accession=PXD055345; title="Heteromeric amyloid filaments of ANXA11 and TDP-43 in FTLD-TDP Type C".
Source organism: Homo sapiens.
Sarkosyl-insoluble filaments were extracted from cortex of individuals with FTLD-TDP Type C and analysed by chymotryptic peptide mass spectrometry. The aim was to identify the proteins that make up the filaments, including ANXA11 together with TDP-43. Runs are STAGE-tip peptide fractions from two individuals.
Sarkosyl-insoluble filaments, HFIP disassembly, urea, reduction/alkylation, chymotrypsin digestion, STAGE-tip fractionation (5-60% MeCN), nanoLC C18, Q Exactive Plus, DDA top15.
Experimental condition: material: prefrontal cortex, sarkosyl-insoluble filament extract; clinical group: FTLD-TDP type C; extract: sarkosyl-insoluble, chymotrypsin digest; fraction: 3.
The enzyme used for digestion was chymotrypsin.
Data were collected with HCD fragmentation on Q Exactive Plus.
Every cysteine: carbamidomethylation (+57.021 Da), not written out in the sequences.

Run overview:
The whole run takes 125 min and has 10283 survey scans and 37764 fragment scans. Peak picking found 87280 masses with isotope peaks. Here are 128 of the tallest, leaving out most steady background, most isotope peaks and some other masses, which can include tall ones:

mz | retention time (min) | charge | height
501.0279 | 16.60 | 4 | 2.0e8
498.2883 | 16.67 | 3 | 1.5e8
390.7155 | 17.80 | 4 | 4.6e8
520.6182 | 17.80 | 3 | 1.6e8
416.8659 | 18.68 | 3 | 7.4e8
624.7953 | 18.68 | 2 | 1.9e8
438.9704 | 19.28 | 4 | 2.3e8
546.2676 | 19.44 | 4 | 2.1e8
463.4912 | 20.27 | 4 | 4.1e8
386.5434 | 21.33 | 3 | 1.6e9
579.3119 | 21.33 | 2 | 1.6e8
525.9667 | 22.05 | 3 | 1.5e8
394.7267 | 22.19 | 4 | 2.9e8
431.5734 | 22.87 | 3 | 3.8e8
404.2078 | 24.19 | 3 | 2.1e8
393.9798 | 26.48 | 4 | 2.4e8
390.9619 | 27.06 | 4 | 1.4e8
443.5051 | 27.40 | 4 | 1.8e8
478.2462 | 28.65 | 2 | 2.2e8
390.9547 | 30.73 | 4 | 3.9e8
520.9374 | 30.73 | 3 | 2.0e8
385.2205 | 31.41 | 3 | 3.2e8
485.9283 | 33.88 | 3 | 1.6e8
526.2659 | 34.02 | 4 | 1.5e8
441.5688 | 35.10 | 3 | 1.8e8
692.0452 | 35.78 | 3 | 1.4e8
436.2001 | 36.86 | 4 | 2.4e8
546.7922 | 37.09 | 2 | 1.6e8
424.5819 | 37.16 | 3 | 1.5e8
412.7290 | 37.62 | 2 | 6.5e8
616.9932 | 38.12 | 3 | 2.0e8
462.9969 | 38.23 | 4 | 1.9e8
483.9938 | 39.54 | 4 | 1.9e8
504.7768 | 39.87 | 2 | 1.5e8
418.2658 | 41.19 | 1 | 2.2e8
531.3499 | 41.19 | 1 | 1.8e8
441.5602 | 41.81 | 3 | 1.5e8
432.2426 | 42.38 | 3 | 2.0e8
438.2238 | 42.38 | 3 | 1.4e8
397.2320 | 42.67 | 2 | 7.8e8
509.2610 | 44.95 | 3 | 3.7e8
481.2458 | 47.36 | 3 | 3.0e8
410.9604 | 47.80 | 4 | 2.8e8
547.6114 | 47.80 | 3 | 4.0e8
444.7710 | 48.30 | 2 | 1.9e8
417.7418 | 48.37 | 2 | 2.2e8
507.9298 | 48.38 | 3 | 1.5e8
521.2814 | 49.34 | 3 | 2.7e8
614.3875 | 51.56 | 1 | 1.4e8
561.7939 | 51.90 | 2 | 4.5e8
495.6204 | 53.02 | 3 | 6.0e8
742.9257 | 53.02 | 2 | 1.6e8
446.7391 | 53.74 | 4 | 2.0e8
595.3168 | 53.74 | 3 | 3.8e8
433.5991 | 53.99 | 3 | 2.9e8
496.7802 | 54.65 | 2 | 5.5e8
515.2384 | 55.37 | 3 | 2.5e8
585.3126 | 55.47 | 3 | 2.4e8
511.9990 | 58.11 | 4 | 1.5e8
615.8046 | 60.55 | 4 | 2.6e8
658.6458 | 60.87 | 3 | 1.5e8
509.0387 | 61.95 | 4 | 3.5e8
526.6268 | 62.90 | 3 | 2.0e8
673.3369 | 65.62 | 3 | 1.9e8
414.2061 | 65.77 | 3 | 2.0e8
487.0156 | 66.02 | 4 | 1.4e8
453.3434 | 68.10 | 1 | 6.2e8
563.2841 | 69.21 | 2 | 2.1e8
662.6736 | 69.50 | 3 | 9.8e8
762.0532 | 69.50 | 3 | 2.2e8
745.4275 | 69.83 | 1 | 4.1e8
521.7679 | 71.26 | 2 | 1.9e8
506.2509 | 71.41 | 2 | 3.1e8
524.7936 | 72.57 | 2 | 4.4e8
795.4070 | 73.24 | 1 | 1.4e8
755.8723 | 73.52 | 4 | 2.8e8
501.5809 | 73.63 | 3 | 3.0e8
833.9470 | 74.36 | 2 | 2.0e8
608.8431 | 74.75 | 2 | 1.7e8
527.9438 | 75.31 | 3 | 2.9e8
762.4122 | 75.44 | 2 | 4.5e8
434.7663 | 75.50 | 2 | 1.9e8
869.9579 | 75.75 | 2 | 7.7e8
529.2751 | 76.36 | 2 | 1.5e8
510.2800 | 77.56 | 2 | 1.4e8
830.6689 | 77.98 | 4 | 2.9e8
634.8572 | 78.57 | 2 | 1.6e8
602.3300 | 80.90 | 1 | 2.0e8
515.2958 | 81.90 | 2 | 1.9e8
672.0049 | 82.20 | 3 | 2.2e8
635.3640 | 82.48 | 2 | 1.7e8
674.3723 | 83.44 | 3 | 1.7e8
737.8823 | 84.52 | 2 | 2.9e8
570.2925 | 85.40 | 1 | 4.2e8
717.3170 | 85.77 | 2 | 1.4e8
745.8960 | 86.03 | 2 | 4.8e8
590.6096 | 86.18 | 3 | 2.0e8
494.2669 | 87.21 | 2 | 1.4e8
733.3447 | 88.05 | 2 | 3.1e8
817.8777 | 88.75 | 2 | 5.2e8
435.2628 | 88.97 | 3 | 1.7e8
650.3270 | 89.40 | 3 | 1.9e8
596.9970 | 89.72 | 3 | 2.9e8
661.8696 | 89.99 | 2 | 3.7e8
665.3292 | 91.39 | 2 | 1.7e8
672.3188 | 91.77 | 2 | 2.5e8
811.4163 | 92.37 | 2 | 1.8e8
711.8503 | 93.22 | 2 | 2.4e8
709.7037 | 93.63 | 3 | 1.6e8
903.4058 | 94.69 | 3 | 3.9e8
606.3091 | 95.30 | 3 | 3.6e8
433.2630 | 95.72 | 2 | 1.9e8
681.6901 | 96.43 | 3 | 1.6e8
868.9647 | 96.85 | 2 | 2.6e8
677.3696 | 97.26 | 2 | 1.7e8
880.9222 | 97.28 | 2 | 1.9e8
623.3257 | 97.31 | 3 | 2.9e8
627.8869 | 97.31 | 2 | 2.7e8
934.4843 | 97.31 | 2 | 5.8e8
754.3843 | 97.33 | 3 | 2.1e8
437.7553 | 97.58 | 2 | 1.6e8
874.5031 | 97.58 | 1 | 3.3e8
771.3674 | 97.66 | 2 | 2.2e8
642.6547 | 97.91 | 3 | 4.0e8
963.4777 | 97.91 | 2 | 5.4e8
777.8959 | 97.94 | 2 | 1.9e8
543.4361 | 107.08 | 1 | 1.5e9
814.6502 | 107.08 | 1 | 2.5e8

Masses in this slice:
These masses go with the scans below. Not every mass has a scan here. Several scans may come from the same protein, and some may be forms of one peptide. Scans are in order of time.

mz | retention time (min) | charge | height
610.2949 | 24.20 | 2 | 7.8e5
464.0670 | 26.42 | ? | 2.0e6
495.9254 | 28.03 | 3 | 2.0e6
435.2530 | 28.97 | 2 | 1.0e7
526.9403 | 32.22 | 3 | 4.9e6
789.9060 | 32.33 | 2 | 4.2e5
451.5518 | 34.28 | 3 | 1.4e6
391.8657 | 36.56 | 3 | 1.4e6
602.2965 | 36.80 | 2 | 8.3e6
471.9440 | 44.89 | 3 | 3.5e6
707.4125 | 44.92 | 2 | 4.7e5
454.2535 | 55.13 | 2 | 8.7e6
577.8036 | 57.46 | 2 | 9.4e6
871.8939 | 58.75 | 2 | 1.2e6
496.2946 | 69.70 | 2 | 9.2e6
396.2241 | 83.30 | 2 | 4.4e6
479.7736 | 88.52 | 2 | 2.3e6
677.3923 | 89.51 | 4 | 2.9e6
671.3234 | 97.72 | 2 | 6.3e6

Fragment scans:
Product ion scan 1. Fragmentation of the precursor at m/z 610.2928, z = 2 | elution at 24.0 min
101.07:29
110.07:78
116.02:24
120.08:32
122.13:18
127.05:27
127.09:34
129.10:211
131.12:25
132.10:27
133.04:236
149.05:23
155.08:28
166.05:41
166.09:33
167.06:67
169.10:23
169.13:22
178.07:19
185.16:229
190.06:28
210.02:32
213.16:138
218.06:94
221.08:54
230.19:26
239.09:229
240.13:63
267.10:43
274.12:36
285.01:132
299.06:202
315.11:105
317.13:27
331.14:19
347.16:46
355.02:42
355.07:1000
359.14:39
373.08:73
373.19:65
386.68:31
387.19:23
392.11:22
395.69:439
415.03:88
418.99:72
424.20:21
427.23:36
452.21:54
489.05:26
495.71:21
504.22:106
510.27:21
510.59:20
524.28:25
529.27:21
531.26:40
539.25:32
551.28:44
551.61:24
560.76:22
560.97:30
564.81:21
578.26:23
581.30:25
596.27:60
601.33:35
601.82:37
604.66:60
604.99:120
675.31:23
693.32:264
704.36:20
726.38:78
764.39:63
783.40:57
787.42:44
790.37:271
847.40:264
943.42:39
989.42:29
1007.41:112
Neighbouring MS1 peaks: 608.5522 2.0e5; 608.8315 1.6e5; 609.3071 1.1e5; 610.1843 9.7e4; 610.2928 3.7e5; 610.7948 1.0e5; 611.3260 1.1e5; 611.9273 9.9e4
Likeliest peptide: VLCGPPGSGKTM(+15.99)
ID confidence: secure, 99%
Protein: Cytoplasmic dynein 1 heavy chain 1 (DYNC1H1, Q14204)
Ion assignments: immonium C(cam) at 133.04, y1 at 166.05, a2 at 185.16, b2 at 213.16, y2 at 267.10, int. CGP at 315.11, int. LCG at 331.14, y7++ at 347.16, b3 at 373.19, y8-H2O++ at 386.68, y8++ at 395.69, y9++ at 424.20, int. PGSGK at 427.23, y4 at 452.21, y10-NH3++ at 495.71, y10++ at 504.22, int. PPGSGK at 524.28, y5 at 539.25, y11++ at 560.76, y6-H2O at 578.26, y6 at 596.27, y7-H2O at 675.31, y7 at 693.32, y8-CH4SO at 726.38, y9-CH4SO at 783.40, y8 at 790.37, y9 at 847.40, y10-H2O at 989.42, y10 at 1007.41

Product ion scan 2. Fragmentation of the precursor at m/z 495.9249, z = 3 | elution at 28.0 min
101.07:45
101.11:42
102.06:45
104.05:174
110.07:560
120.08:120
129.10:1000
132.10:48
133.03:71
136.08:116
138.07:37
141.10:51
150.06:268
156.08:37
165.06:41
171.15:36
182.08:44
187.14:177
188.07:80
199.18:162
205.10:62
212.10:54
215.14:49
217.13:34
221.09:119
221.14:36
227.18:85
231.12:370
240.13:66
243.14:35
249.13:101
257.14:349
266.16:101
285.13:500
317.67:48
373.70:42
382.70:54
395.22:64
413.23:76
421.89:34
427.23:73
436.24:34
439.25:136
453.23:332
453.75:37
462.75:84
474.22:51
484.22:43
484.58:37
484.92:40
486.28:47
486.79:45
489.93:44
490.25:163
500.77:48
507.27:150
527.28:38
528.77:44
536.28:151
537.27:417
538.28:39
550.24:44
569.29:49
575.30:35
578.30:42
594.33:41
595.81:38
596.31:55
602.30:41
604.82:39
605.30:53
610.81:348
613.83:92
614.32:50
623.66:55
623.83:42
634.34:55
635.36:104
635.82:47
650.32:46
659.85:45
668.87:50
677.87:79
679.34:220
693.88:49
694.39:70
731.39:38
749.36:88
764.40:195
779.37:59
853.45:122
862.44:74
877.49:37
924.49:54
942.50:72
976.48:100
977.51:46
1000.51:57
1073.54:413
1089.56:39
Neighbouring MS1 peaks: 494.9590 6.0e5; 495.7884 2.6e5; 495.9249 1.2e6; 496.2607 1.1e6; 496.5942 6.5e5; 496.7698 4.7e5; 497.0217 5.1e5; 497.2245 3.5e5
Likeliest peptide: KHFPNIDREKAM
ID confidence: secure, 99%
Protein: Cytoplasmic dynein 1 heavy chain 1 (DYNC1H1, Q14204)
Ion assignments: a1 at 101.11, immonium E at 102.06, immonium M at 104.05, immonium H at 110.07, immonium F at 120.08, y1 at 150.06, y2 at 221.09, b2-NH3 at 249.13, b2 at 266.16, y5++ at 317.67, b3-H2O at 395.22, b3 at 413.23, y11+++ at 453.23, precursor-NH3+++ at 490.25, y9++ at 537.27, b9++ at 569.29, y10++ at 610.81, y5 at 634.34, b11-H2O++ at 659.85, y11++ at 679.34, y6 at 749.36, y7 at 862.44, y8 at 976.48, y9 at 1073.54

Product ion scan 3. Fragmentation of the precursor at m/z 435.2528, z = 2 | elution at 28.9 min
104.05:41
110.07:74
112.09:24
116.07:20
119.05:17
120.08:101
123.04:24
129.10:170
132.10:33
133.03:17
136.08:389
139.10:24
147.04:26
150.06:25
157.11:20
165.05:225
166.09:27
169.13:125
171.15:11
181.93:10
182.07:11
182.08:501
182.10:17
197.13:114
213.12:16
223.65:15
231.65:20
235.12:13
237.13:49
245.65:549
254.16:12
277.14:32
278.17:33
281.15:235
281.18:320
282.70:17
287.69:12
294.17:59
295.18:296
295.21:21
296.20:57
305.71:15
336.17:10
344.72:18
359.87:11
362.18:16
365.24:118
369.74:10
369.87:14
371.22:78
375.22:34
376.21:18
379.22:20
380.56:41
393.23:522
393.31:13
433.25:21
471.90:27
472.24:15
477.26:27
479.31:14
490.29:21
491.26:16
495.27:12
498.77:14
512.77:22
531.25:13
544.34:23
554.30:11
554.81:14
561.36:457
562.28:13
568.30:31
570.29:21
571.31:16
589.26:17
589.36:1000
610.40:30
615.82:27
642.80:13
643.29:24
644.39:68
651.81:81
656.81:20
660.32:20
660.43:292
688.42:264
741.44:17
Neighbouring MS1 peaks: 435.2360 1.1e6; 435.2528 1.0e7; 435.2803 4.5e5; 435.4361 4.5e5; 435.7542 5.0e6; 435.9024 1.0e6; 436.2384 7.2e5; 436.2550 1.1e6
Likeliest peptide: RHVPVVY
ID confidence: secure, 99%
Protein: Cytoplasmic dynein 1 heavy chain 1 (DYNC1H1, Q14204)
Ion assignments: immonium H at 110.07, immonium R-NH3 at 112.09, immonium Y at 136.08, int. VP-CO at 169.13, y1 at 182.08, int. VP at 197.13, b4-NH3++ at 237.13, b4++ at 245.65, b2-NH3 at 277.14, y2 at 281.15, b2 at 294.17, b5++ at 295.18, int. VPV at 296.20, b6++ at 344.72, a3 at 365.24, b3-H2O at 375.22, b3-NH3 at 376.21, b3 at 393.23, int. HVPV at 433.25, y4 at 477.26, b4 at 490.29, a5 at 561.36, b5 at 589.36, a6 at 660.43, b6 at 688.42

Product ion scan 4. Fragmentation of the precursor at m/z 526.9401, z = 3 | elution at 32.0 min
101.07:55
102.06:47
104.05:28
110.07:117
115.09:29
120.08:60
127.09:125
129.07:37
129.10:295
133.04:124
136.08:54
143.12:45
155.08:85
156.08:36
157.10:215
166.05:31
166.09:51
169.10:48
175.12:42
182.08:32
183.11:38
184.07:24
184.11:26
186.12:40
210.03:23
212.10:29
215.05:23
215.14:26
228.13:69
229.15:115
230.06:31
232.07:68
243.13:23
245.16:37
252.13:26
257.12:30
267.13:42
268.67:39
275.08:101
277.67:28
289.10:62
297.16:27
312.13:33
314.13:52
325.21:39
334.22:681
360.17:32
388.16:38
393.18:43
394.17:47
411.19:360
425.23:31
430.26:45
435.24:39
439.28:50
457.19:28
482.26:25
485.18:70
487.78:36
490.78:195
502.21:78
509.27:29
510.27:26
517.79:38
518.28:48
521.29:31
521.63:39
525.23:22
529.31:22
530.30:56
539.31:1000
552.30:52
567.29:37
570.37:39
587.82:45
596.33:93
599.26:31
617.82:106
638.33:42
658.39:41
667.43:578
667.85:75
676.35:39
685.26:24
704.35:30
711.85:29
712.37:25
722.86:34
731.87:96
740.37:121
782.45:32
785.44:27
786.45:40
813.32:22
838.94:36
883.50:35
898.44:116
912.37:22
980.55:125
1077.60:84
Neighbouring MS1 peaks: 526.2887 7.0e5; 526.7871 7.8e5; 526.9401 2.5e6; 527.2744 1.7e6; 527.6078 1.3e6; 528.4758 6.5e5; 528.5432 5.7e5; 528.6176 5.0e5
Likeliest peptide: VGACNPPTDPGRKPL
ID confidence: secure, 99%
Protein: Cytoplasmic dynein 1 heavy chain 1 (DYNC1H1, Q14204)
Ion assignments: int. GA-CO at 101.07, int. PG-CO at 127.09, int. GA at 129.07, a2 at 129.10, immonium C(cam) at 133.04, int. PG at 155.08, b2 at 157.10, int. NP-CO at 184.11, int. NP at 212.10, b3 at 228.13, y2 at 229.15, int. AC at 232.07, int. CN at 275.08, int. GAC at 289.10, int. PTD at 314.13, y6++ at 334.22, a4 at 360.17, b4 at 388.16, int. PPTD at 411.19, int. PGRK at 439.28, b5-NH3 at 485.18, y9++ at 490.78, b5 at 502.21, y10-H2O++ at 530.30, y10++ at 539.31, y5 at 570.37, y11-NH3++ at 587.82, y11++ at 596.33, b6 at 599.26, y6 at 667.43, y12++ at 676.35, y13++ at 711.85, y14++ at 740.37, y7 at 782.45, y8 at 883.50, y9 at 980.55, y10 at 1077.60

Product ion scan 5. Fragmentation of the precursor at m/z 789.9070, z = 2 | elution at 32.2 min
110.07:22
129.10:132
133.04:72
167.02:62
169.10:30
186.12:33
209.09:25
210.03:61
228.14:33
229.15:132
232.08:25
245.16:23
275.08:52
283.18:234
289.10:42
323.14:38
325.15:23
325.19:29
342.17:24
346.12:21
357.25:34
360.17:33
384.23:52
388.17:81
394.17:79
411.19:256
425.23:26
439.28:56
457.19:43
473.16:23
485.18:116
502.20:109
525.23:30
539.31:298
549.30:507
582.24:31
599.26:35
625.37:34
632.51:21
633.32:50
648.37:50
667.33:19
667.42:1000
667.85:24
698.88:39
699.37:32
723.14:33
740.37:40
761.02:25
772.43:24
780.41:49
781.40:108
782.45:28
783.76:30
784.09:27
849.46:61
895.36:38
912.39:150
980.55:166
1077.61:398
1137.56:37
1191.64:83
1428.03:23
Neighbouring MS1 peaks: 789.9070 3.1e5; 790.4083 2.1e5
Same neutral mass as scan 4, at another charge and at about the same time. Recurring here: that scan's b6, y2, y6, y7, y9, y10, y10++ and y14++.
Likeliest peptide: VGACNPPTDPGRKPL
ID confidence: secure, 99%
Protein: Cytoplasmic dynein 1 heavy chain 1 (DYNC1H1, Q14204)
Ion assignments: a2 at 129.10, immonium C(cam) at 133.04, b3 at 228.14, y2 at 229.15, int. CN at 275.08, int. GAC at 289.10, int. ACN at 346.12, y3 at 357.25, a4 at 360.17, b4 at 388.17, int. PPTD at 411.19, int. PGRK at 439.28, b5-NH3 at 485.18, b5 at 502.20, y10++ at 539.31, b6-NH3 at 582.24, b6 at 599.26, y12-H2O++ at 667.33, y6 at 667.42, y14++ at 740.37, precursor-NH3++ at 781.40, y7 at 782.45, b9-NH3 at 895.36, b9 at 912.39, y9 at 980.55, y10 at 1077.61, y11 at 1191.64

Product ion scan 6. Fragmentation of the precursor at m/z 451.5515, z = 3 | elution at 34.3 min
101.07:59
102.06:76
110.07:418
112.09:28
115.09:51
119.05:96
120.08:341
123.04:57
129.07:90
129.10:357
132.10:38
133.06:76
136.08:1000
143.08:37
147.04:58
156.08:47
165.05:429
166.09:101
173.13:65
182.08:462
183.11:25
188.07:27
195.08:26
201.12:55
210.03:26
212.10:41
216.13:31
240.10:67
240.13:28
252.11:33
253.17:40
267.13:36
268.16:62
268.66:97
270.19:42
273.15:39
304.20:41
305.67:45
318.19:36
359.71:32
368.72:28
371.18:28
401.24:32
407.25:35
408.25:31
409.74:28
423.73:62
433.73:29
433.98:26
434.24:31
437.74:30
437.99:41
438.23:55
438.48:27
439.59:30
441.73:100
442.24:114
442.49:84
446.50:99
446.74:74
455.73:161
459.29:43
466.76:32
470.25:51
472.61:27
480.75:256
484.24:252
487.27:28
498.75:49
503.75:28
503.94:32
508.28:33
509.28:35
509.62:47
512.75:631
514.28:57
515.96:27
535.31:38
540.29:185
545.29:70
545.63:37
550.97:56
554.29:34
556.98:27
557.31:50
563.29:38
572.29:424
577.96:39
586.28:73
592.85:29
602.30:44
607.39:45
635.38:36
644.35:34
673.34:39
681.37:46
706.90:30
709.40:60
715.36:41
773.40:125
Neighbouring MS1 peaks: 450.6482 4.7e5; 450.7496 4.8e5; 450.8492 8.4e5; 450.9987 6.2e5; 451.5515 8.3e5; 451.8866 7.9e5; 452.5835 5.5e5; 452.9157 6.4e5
Likeliest peptide: IRQM(+15.99)VEHGGFY
ID confidence: secure, 99%
Protein: Cytoplasmic dynein 1 heavy chain 1 (DYNC1H1, Q14204)
Ion assignments: immonium Q at 101.07, immonium E at 102.06, immonium H at 110.07, immonium R-NH3 at 112.09, immonium F at 120.08, immonium Y at 136.08, y1 at 182.08, int. HGG at 252.11, b2-NH3 at 253.17, b2 at 270.19, b4++ at 273.15, b7++ at 455.73, b8++ at 484.24, b9-H2O++ at 503.75, b9++ at 512.75, b4 at 545.29, b10++ at 586.28, b5 at 644.35, b6-CH4SO at 709.40, b6 at 773.40

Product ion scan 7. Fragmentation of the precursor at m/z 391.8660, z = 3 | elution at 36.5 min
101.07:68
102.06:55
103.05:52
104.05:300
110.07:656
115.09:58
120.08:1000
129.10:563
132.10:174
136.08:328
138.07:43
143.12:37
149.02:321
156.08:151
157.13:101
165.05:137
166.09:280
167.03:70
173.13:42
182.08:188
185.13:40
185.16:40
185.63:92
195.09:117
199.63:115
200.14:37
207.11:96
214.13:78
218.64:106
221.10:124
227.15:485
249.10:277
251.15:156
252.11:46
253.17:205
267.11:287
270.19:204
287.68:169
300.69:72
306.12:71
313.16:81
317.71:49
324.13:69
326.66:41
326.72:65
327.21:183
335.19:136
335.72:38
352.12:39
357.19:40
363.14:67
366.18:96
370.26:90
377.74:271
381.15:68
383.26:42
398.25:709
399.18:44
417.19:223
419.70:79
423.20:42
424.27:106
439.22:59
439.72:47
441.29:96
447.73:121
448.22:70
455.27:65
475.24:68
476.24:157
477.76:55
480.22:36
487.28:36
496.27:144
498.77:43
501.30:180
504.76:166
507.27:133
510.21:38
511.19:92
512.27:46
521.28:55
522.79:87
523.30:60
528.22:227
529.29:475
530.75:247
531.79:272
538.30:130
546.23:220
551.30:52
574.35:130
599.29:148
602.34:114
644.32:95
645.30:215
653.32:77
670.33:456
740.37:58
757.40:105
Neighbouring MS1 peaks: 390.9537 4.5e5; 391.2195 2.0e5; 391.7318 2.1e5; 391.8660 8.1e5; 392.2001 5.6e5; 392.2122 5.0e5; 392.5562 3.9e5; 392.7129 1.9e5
Likeliest peptide: IRQMVEHGGF
ID confidence: secure, 99%
Protein: Cytoplasmic dynein 1 heavy chain 1 (DYNC1H1, Q14204)
Ion assignments: immonium Q at 101.07, immonium E at 102.06, immonium M at 104.05, immonium H at 110.07, immonium F at 120.08, y1 at 166.09, b3++ at 199.63, int. HGG at 252.11, b2-NH3 at 253.17, b2 at 270.19, int. EHG-H2O at 306.12, int. EHG at 324.13, int. VEH at 366.18, a3 at 370.26, int. EHGG at 381.15, b3 at 398.25, y4-H2O at 399.18, y4 at 417.19, int. VEHG at 423.20, b7-NH3++ at 439.22, b7++ at 447.73, b8++ at 476.24, a4 at 501.30, b9++ at 504.76, b4-NH3 at 512.27, y5-H2O at 528.22, b4 at 529.29, y9++ at 530.75, y5 at 546.23, y6 at 645.30, b6-NH3 at 740.37, b6 at 757.40

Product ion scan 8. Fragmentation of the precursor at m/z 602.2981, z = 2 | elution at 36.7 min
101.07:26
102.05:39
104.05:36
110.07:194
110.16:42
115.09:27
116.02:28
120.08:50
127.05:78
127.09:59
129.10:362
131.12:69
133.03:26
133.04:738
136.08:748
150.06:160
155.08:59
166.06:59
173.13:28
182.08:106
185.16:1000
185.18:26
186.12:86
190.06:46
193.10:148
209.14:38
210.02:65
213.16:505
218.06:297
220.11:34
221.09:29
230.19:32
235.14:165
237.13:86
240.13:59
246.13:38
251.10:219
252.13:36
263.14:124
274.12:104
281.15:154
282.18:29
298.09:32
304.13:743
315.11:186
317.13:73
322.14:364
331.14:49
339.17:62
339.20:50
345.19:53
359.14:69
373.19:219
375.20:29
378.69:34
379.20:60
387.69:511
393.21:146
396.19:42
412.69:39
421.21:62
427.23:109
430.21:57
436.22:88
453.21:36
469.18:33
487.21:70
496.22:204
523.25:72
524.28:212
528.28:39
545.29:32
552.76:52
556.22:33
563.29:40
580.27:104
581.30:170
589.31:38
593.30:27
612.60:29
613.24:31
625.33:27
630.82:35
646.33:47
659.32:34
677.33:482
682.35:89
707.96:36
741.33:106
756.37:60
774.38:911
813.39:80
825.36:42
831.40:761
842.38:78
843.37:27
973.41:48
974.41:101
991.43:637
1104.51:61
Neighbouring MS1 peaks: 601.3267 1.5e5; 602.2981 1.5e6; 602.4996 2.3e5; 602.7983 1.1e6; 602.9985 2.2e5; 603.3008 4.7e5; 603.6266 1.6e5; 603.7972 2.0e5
Compared with scan 1, the neutral mass is about 15.99 Da lighter. Recurring here: scan 1's b2 and b3. Moved by the same mass: that scan's y1 to 150.06, y2 to 251.10, y4 to 436.22, y5 to 523.25, y6 to 580.27.
Likeliest peptide: VLCGPPGSGKTM
ID confidence: secure, 99%
Protein: Cytoplasmic dynein 1 heavy chain 1 (DYNC1H1, Q14204)
Ion assignments: immonium M at 104.05, int. GP-CO at 127.09, immonium C(cam) at 133.04, y1 at 150.06, int. GP at 155.08, a2 at 185.16, int. GK at 186.12, int. CG-CO at 190.06, b2 at 213.16, int. CG at 218.06, int. LC-CO at 246.13, y2 at 251.10, int. GPP at 252.13, int. LC at 274.12, int. CGP at 315.11, int. LCG at 331.14, y7++ at 339.17, a3 at 345.19, b3 at 373.19, y8-H2O++ at 378.69, y3 at 379.20, y8++ at 387.69, int. PPGSG at 396.19, int. PGSGK at 427.23, b4 at 430.21, y4 at 436.22, y10-H2O++ at 487.21, y10++ at 496.22, y5 at 523.25, int. PPGSGK at 524.28, int. PGSGKT at 528.28, y11++ at 552.76, y6 at 580.27, y7-H2O at 659.32, y7 at 677.33, y8-H2O at 756.37, y8 at 774.38, y9-H2O at 813.39, y9 at 831.40, y10-NH3 at 974.41, y10 at 991.43, y11 at 1104.51

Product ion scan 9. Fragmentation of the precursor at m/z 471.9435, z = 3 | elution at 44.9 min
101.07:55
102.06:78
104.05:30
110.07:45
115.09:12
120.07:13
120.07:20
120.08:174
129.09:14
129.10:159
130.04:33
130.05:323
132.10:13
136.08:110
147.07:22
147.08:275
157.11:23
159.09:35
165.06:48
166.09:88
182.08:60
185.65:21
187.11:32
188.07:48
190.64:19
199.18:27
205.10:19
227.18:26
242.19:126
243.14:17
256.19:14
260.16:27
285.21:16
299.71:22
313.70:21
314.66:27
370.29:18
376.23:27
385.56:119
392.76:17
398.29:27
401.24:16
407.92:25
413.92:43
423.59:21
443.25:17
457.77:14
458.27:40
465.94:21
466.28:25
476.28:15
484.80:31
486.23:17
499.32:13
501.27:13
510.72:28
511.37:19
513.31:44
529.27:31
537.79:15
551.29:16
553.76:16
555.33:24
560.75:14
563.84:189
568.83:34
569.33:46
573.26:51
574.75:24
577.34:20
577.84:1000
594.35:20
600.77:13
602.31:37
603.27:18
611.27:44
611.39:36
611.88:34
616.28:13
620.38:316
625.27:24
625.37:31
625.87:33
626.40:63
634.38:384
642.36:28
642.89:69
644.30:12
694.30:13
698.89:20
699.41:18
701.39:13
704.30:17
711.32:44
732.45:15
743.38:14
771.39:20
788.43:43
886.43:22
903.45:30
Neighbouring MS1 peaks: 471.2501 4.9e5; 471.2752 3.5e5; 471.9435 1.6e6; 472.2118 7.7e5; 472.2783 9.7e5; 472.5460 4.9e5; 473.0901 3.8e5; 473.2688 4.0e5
Likeliest peptide: RKIIDSVRGELQ
ID confidence: secure, 99%
Protein: Cytoplasmic dynein 1 heavy chain 1 (DYNC1H1, Q14204)
Ion assignments: y1-NH3 at 130.05, y1 at 147.08, int. SV at 187.11, b3-H2O++ at 190.64, int. II-CO at 199.18, int. II at 227.18, y2-NH3 at 243.14, b4++ at 256.19, y2 at 260.16, b2 at 285.21, b5++ at 313.70, a3 at 370.29, b3 at 398.29, precursor-H2O+++ at 465.94, precursor-NH3+++ at 466.28, b8++ at 484.80, b4 at 511.37, b9++ at 513.31, b10-H2O++ at 568.83, b10-NH3++ at 569.33, b10++ at 577.84, b11-H2O++ at 625.37, b11-H2O++ 13C at 625.87, b5 at 626.40, b11++ at 634.38, y6 at 701.39, y7-NH3 at 771.39, y7 at 788.43, y8-NH3 at 886.43, y8 at 903.45

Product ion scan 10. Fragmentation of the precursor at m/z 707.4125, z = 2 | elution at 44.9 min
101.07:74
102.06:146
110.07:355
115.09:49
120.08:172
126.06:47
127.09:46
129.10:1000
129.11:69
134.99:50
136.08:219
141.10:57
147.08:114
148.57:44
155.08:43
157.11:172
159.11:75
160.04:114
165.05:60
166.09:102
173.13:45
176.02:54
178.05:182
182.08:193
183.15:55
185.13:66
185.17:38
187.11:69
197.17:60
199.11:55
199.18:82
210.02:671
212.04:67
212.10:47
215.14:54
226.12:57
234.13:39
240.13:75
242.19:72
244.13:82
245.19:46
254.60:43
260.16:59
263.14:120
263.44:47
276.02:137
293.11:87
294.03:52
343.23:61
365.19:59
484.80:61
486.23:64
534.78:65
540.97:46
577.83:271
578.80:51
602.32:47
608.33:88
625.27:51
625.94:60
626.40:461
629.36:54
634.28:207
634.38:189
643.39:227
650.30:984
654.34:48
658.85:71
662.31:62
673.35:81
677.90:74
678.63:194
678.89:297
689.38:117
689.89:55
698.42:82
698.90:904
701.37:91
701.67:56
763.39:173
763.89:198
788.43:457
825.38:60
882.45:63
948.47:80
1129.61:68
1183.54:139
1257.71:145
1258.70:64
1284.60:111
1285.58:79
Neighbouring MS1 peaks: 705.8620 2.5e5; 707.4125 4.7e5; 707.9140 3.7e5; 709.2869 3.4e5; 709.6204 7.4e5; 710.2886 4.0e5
Same neutral mass as scan 9, in a different charge state and at about the same time. The peaks in common include scan 9's b5, b8++, b10++, b11++, y1, y2 and y7.
Likeliest peptide: RKIIDSVRGELQ
ID confidence: secure, 99%
Protein: Cytoplasmic dynein 1 heavy chain 1 (DYNC1H1, Q14204)
Ion assignments: immonium Q at 101.07, immonium E at 102.06, y1 at 147.08, y2 at 260.16, b8++ at 484.80, b10++ at 577.83, y5 at 602.32, b5 at 626.40, y11++ at 629.36, b11++ at 634.38, precursor-H2O++ at 698.42, precursor-NH3++ at 698.90, y7 at 788.43, y10 at 1129.61, y11 at 1257.71

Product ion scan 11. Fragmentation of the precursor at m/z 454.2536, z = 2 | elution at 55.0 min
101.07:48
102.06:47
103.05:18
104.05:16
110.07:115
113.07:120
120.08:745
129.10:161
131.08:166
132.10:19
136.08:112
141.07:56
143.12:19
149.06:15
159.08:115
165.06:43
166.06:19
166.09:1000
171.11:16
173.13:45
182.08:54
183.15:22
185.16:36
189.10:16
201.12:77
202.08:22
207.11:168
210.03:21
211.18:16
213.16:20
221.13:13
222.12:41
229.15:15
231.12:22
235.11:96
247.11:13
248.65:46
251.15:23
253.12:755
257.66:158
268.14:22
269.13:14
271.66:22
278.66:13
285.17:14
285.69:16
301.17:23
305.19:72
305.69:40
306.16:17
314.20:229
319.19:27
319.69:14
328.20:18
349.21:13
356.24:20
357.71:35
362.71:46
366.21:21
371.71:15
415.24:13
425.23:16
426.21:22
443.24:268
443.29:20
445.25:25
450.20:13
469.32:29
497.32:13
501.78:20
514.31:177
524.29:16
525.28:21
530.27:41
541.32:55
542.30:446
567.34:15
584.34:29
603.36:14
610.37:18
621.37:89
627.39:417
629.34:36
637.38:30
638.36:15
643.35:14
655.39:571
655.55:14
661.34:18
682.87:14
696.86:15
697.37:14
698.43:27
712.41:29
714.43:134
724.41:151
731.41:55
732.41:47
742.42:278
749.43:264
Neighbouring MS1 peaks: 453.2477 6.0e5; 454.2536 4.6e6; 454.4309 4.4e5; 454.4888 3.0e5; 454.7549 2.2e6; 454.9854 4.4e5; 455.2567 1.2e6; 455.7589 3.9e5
Likeliest peptide: GTQRVISF
ID confidence: secure, 99%
Protein: Cytoplasmic dynein 1 heavy chain 1 (DYNC1H1, Q14204)
Ion assignments: immonium Q at 101.07, immonium F at 120.08, a2 at 131.08, b2-H2O at 141.07, b2 at 159.08, y1 at 166.09, int. IS-CO at 173.13, int. VI-CO at 185.16, int. IS at 201.12, int. VI at 213.16, b4++ at 222.12, y2-H2O at 235.11, y2 at 253.12, b3-H2O at 269.13, b5++ at 271.66, int. QR at 285.17, b6-H2O++ at 319.19, b6++ at 328.20, b7-H2O++ at 362.71, b7++ at 371.71, a4 at 415.24, b4-H2O at 425.23, b4-NH3 at 426.21, b4 at 443.24, precursor-H2O++ at 445.25, int. QRVI at 497.32, a5 at 514.31, b5-H2O at 524.29, b5-NH3 at 525.28, b5 at 542.30, y5-H2O at 603.36, y5 at 621.37, a6 at 627.39, b6-H2O at 637.38, b6-NH3 at 638.36, b6 at 655.39, a7 at 714.43, b7-H2O at 724.41, y6-H2O at 731.41, y6-NH3 at 732.41, b7 at 742.42, y6 at 749.43

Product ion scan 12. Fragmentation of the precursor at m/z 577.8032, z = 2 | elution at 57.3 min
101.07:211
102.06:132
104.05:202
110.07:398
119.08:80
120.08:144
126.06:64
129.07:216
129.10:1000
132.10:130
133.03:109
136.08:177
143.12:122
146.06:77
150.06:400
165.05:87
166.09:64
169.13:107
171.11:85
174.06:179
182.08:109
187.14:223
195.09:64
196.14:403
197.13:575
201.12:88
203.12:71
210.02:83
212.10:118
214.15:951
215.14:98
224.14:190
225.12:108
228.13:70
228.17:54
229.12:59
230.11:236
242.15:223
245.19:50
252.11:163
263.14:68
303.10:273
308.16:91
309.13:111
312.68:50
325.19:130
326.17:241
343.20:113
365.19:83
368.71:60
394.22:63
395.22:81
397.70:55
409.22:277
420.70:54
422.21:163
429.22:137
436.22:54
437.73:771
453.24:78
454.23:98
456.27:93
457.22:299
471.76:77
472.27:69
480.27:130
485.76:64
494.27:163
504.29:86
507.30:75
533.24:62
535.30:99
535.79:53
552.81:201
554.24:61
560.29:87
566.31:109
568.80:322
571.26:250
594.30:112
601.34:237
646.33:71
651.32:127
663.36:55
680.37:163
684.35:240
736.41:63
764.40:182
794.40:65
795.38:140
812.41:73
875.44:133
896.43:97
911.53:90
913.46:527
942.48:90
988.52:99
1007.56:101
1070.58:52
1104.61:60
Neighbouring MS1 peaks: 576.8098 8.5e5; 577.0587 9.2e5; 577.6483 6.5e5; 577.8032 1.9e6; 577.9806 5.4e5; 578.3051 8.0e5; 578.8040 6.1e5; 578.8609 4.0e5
Likeliest peptide: QITQINHGLM
ID confidence: secure, 99%
Protein: Cytoplasmic dynein 1 heavy chain 1 (DYNC1H1, Q14204)
Ion assignments: a1 at 101.07, immonium M at 104.05, immonium H at 110.07, int. GL-CO at 143.12, y1 at 150.06, int. GL at 171.11, int. IT-CO at 187.14, int. IT-H2O at 197.13, int. TQ-H2O at 212.10, a2 at 214.15, int. IT at 215.14, b2-H2O at 224.14, b2-NH3 at 225.12, int. IN at 228.13, int. TQ at 230.11, b2 at 242.15, int. NH at 252.11, y2 at 263.14, int. NHG at 309.13, b3-H2O at 325.19, b3-NH3 at 326.17, b3 at 343.20, int. INH at 365.19, b7-H2O++ at 409.22, int. INHG at 422.21, b8-H2O++ at 437.73, b4-H2O at 453.24, b4-NH3 at 454.23, y4 at 457.22, b9-H2O++ at 494.27, y5-NH3 at 554.24, precursor-H2O++ at 568.80, y5 at 571.26, b6-H2O at 680.37, y6 at 684.35, y7-NH3 at 795.38, y7 at 812.41, b8-NH3 at 875.44, y8-NH3 at 896.43, y8 at 913.46, b9-NH3 at 988.52

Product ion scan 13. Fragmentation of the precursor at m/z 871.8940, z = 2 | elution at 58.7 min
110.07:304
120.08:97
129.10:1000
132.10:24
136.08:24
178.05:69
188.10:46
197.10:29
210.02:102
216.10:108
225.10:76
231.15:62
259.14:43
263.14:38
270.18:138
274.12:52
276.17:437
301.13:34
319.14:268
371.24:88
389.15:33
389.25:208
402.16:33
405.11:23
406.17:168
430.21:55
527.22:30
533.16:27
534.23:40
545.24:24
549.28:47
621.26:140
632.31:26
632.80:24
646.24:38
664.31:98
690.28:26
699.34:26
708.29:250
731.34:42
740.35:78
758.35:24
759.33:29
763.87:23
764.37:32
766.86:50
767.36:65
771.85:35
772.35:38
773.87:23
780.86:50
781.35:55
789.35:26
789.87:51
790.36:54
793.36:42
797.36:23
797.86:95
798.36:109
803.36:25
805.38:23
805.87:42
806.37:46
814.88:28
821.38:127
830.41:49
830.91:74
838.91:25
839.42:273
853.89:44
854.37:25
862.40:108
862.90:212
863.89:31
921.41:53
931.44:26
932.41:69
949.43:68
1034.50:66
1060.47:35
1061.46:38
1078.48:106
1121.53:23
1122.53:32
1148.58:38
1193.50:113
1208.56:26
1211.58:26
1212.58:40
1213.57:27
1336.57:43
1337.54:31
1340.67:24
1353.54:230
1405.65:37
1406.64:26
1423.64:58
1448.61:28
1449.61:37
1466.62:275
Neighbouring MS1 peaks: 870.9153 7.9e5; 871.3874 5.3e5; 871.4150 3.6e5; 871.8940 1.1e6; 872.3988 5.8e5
Likeliest peptide: FKLCDEQLSSQSHY at M+1
ID confidence: secure, 99%
Protein: Cytoplasmic dynein 1 heavy chain 1 (DYNC1H1, Q14204)
Ion assignments: immonium H at 110.07, immonium F at 120.08, immonium Y at 136.08, int. SQ-CO at 188.10, int. SH-CO at 197.10, int. SQ at 216.10, int. SH at 225.10, b2-NH3 at 259.14, int. LC at 274.12, b2 at 276.17, y2-H2O at 301.13, y2 at 319.14, b3-H2O at 371.24, int. LCD at 389.15, b3 at 389.25, int. CDE at 405.11, y3 at 406.17, int. CDEQ at 533.16, y4 at 534.23, b4 at 549.28, y5 at 621.26, b5 at 664.31, y6-H2O at 690.28, y6 at 708.29, b13-H2O++ at 771.85, b13-NH3++ at 772.35, b13++ at 780.86, b13++ 13C at 781.35, y13-NH3++ at 789.35, b6 at 793.36, y13++ at 797.86, y13++ 13C at 798.36, y7-H2O at 803.36, y7 at 821.38, b7 at 921.41, y8-NH3 at 932.41, y8 at 949.43, b8 at 1034.50, y9-H2O at 1060.47, y9 at 1078.48, b9 at 1121.53, b9 13C at 1122.53, y10 at 1193.50, b10 at 1208.56, y11 at 1353.54, b12 at 1423.64, y12-H2O at 1448.61, y12-NH3 at 1449.61, y12 at 1466.62

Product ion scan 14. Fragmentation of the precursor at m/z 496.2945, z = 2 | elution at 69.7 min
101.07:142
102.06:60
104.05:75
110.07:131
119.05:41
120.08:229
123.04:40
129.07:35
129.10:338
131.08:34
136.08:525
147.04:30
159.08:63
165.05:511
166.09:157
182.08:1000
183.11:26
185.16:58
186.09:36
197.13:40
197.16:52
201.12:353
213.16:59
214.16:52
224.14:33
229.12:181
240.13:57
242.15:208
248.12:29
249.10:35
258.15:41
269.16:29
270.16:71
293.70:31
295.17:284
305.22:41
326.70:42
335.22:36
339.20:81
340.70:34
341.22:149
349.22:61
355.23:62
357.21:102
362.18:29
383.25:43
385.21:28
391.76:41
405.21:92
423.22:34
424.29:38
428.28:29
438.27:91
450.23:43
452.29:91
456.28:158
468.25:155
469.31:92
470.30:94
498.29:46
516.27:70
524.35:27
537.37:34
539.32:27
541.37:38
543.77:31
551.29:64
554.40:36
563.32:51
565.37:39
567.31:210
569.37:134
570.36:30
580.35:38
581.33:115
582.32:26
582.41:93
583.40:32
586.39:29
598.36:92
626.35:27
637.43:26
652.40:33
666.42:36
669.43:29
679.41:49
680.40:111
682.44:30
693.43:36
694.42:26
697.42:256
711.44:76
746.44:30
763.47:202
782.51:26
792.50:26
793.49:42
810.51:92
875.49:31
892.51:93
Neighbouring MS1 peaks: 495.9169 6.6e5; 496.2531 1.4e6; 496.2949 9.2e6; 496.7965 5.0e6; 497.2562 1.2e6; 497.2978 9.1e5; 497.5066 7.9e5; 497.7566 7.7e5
Likeliest peptide: VEKVLQLY
ID confidence: secure, 99%
Protein: Cytoplasmic dynein 1 heavy chain 1 (DYNC1H1, Q14204)
Ion assignments: immonium Q at 101.07, immonium E at 102.06, immonium Y at 136.08, y1 at 182.08, int. VL-CO at 185.16, a2 at 201.12, int. VL at 213.16, int. LQ-CO at 214.16, b2 at 229.12, int. EK-H2O at 240.13, int. LQ at 242.15, int. EK at 258.15, y2 at 295.17, b3-H2O at 339.20, b6-NH3++ at 340.70, int. VLQ at 341.22, b6++ at 349.22, int. LQL at 355.23, b3 at 357.21, y3-H2O at 405.21, y3 at 423.22, a4 at 428.28, b4-H2O at 438.27, b4 at 456.28, int. KVLQ at 469.31, a5 at 541.37, b5 at 569.37, a6 at 669.43, b6-H2O at 679.41, b6-NH3 at 680.40, b6 at 697.42, y6-NH3 at 746.44, y6 at 763.47, a7 at 782.51, b7-H2O at 792.50, b7-NH3 at 793.49, b7 at 810.51, y7-NH3 at 875.49, y7 at 892.51

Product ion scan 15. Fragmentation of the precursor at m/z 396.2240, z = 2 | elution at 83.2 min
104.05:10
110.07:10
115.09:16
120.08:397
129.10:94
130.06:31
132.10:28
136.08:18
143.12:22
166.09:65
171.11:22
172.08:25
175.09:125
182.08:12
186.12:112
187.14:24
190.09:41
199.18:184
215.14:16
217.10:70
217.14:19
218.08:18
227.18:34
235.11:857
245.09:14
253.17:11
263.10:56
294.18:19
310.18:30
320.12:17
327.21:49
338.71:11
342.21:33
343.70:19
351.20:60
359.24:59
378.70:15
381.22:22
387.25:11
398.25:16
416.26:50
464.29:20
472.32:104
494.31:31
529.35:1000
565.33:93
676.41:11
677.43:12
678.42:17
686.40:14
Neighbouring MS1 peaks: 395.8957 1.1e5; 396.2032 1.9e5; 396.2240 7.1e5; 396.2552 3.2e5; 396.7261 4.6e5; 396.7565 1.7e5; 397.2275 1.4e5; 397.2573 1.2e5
Likeliest peptide: DFGLRAL
ID confidence: uncertain, 60%
Next best: DFGLARL (outside chance, 35%)
Another sequence also explains some of the peaks.
Protein: Cytoplasmic dynein 1 heavy chain 1 (DYNC1H1, Q14204) (or a close relative), if the peptide is right
Ion assignments (first sequence): immonium F at 120.08, y1 at 132.10, int. GL-CO at 143.12, int. GL at 171.11, a2 at 235.11, b2-H2O at 245.09, b2 at 263.10, b3 at 320.12, int. GLR at 327.21, y6++ at 338.71, y3-NH3 at 342.21, y3 at 359.24, int. GLRA at 398.25, y4 at 472.32, y5 at 529.35, y6 at 676.41

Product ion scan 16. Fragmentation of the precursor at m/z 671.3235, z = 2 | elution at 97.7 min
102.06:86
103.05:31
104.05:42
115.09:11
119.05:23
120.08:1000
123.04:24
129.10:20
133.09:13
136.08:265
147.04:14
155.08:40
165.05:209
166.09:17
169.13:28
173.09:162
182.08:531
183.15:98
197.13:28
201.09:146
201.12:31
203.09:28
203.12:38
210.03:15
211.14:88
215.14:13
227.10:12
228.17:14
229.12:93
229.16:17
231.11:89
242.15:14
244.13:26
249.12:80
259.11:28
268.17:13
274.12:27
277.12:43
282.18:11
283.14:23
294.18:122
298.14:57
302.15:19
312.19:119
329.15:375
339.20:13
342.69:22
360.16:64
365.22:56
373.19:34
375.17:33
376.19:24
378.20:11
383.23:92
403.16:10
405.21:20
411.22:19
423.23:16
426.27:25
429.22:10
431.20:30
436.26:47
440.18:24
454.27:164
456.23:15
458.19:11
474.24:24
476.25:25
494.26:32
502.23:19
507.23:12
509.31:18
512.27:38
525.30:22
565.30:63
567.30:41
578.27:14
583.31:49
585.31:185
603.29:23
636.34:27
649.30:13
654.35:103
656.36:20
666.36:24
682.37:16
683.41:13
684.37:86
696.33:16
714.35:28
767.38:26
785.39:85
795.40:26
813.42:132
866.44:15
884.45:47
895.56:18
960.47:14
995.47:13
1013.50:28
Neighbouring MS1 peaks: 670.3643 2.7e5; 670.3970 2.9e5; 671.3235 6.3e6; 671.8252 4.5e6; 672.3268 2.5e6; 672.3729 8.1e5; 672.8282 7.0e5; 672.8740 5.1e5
Likeliest peptide: AEPLTAAMVEFY
ID confidence: secure, 99%
Protein: Cytoplasmic dynein 1 heavy chain 1 (DYNC1H1, Q14204)
Ion assignments: immonium E at 102.06, immonium M at 104.05, immonium F at 120.08, immonium Y at 136.08, a2 at 173.09, y1 at 182.08, int. PL-CO at 183.15, int. LT-H2O at 197.13, b2 at 201.09, int. VE-CO at 201.12, int. AM at 203.09, int. MV-CO at 203.12, int. PL at 211.14, int. LT at 215.14, int. EP at 227.10, int. VE at 229.12, int. MV at 231.11, int. TAA at 244.13, int. EF-CO at 249.12, int. EF-H2O at 259.11, int. AAM at 274.12, int. EF at 277.12, int. PLT-H2O at 294.18, b3 at 298.14, int. AMV at 302.15, int. PLT at 312.19, y2 at 329.15, int. MVE at 360.16, int. AAMV at 373.19, int. TAAM at 375.17, int. VEF at 376.19, a4 at 383.23, b4 at 411.22, int. AMVE at 431.20, y3-H2O at 440.18, int. PLTAA at 454.27, y3 at 458.19, b5-H2O at 494.26, int. MVEF at 507.23, b5 at 512.27, b6-H2O at 565.30, b6 at 583.31, int. PLTAAM at 585.31, b7-H2O at 636.34, b7 at 654.35, b8-H2O at 767.38, b8 at 785.39, b9-H2O at 866.44, b9 at 884.45, b10 at 1013.50

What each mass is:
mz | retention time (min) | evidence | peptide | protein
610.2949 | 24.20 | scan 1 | VLCGPPGSGKTM(+15.99) | DYNC1H1
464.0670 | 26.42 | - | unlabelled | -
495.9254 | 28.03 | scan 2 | KHFPNIDREKAM | DYNC1H1
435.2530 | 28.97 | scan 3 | RHVPVVY | DYNC1H1
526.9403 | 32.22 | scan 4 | VGACNPPTDPGRKPL | DYNC1H1
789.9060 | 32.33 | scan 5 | VGACNPPTDPGRKPL | DYNC1H1
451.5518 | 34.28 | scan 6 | IRQM(+15.99)VEHGGFY | DYNC1H1
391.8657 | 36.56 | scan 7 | IRQMVEHGGF | DYNC1H1
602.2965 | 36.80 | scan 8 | VLCGPPGSGKTM | DYNC1H1
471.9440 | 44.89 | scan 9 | RKIIDSVRGELQ | DYNC1H1
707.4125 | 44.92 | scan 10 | RKIIDSVRGELQ | DYNC1H1
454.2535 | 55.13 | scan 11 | GTQRVISF | DYNC1H1
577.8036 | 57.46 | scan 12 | QITQINHGLM | DYNC1H1
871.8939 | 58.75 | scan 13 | FKLCDEQLSSQSHY at M+1 | DYNC1H1
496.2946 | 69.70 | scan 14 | VEKVLQLY | DYNC1H1
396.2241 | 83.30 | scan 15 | DFGLRAL (uncertain) | DYNC1H1 (or a close relative), if the peptide is right
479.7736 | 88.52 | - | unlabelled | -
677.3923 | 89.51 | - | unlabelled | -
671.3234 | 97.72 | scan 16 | AEPLTAAMVEFY | DYNC1H1

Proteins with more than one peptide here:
- Scans 1, 2, 3, 4, 5, 6, 7, 8, 9, 10, 11, 12, 13, 14 and 16: 12 peptides of Cytoplasmic dynein 1 heavy chain 1 (DYNC1H1, Q14204). These scans cover residues 2073-2086, 2204-2221, 2285-2296, 2592-2603, 2675-2693, 2709-2723, 2729-2735, 2766-2777 and 2856-2867 of its 4646 residues. Scan 15 may belong here too.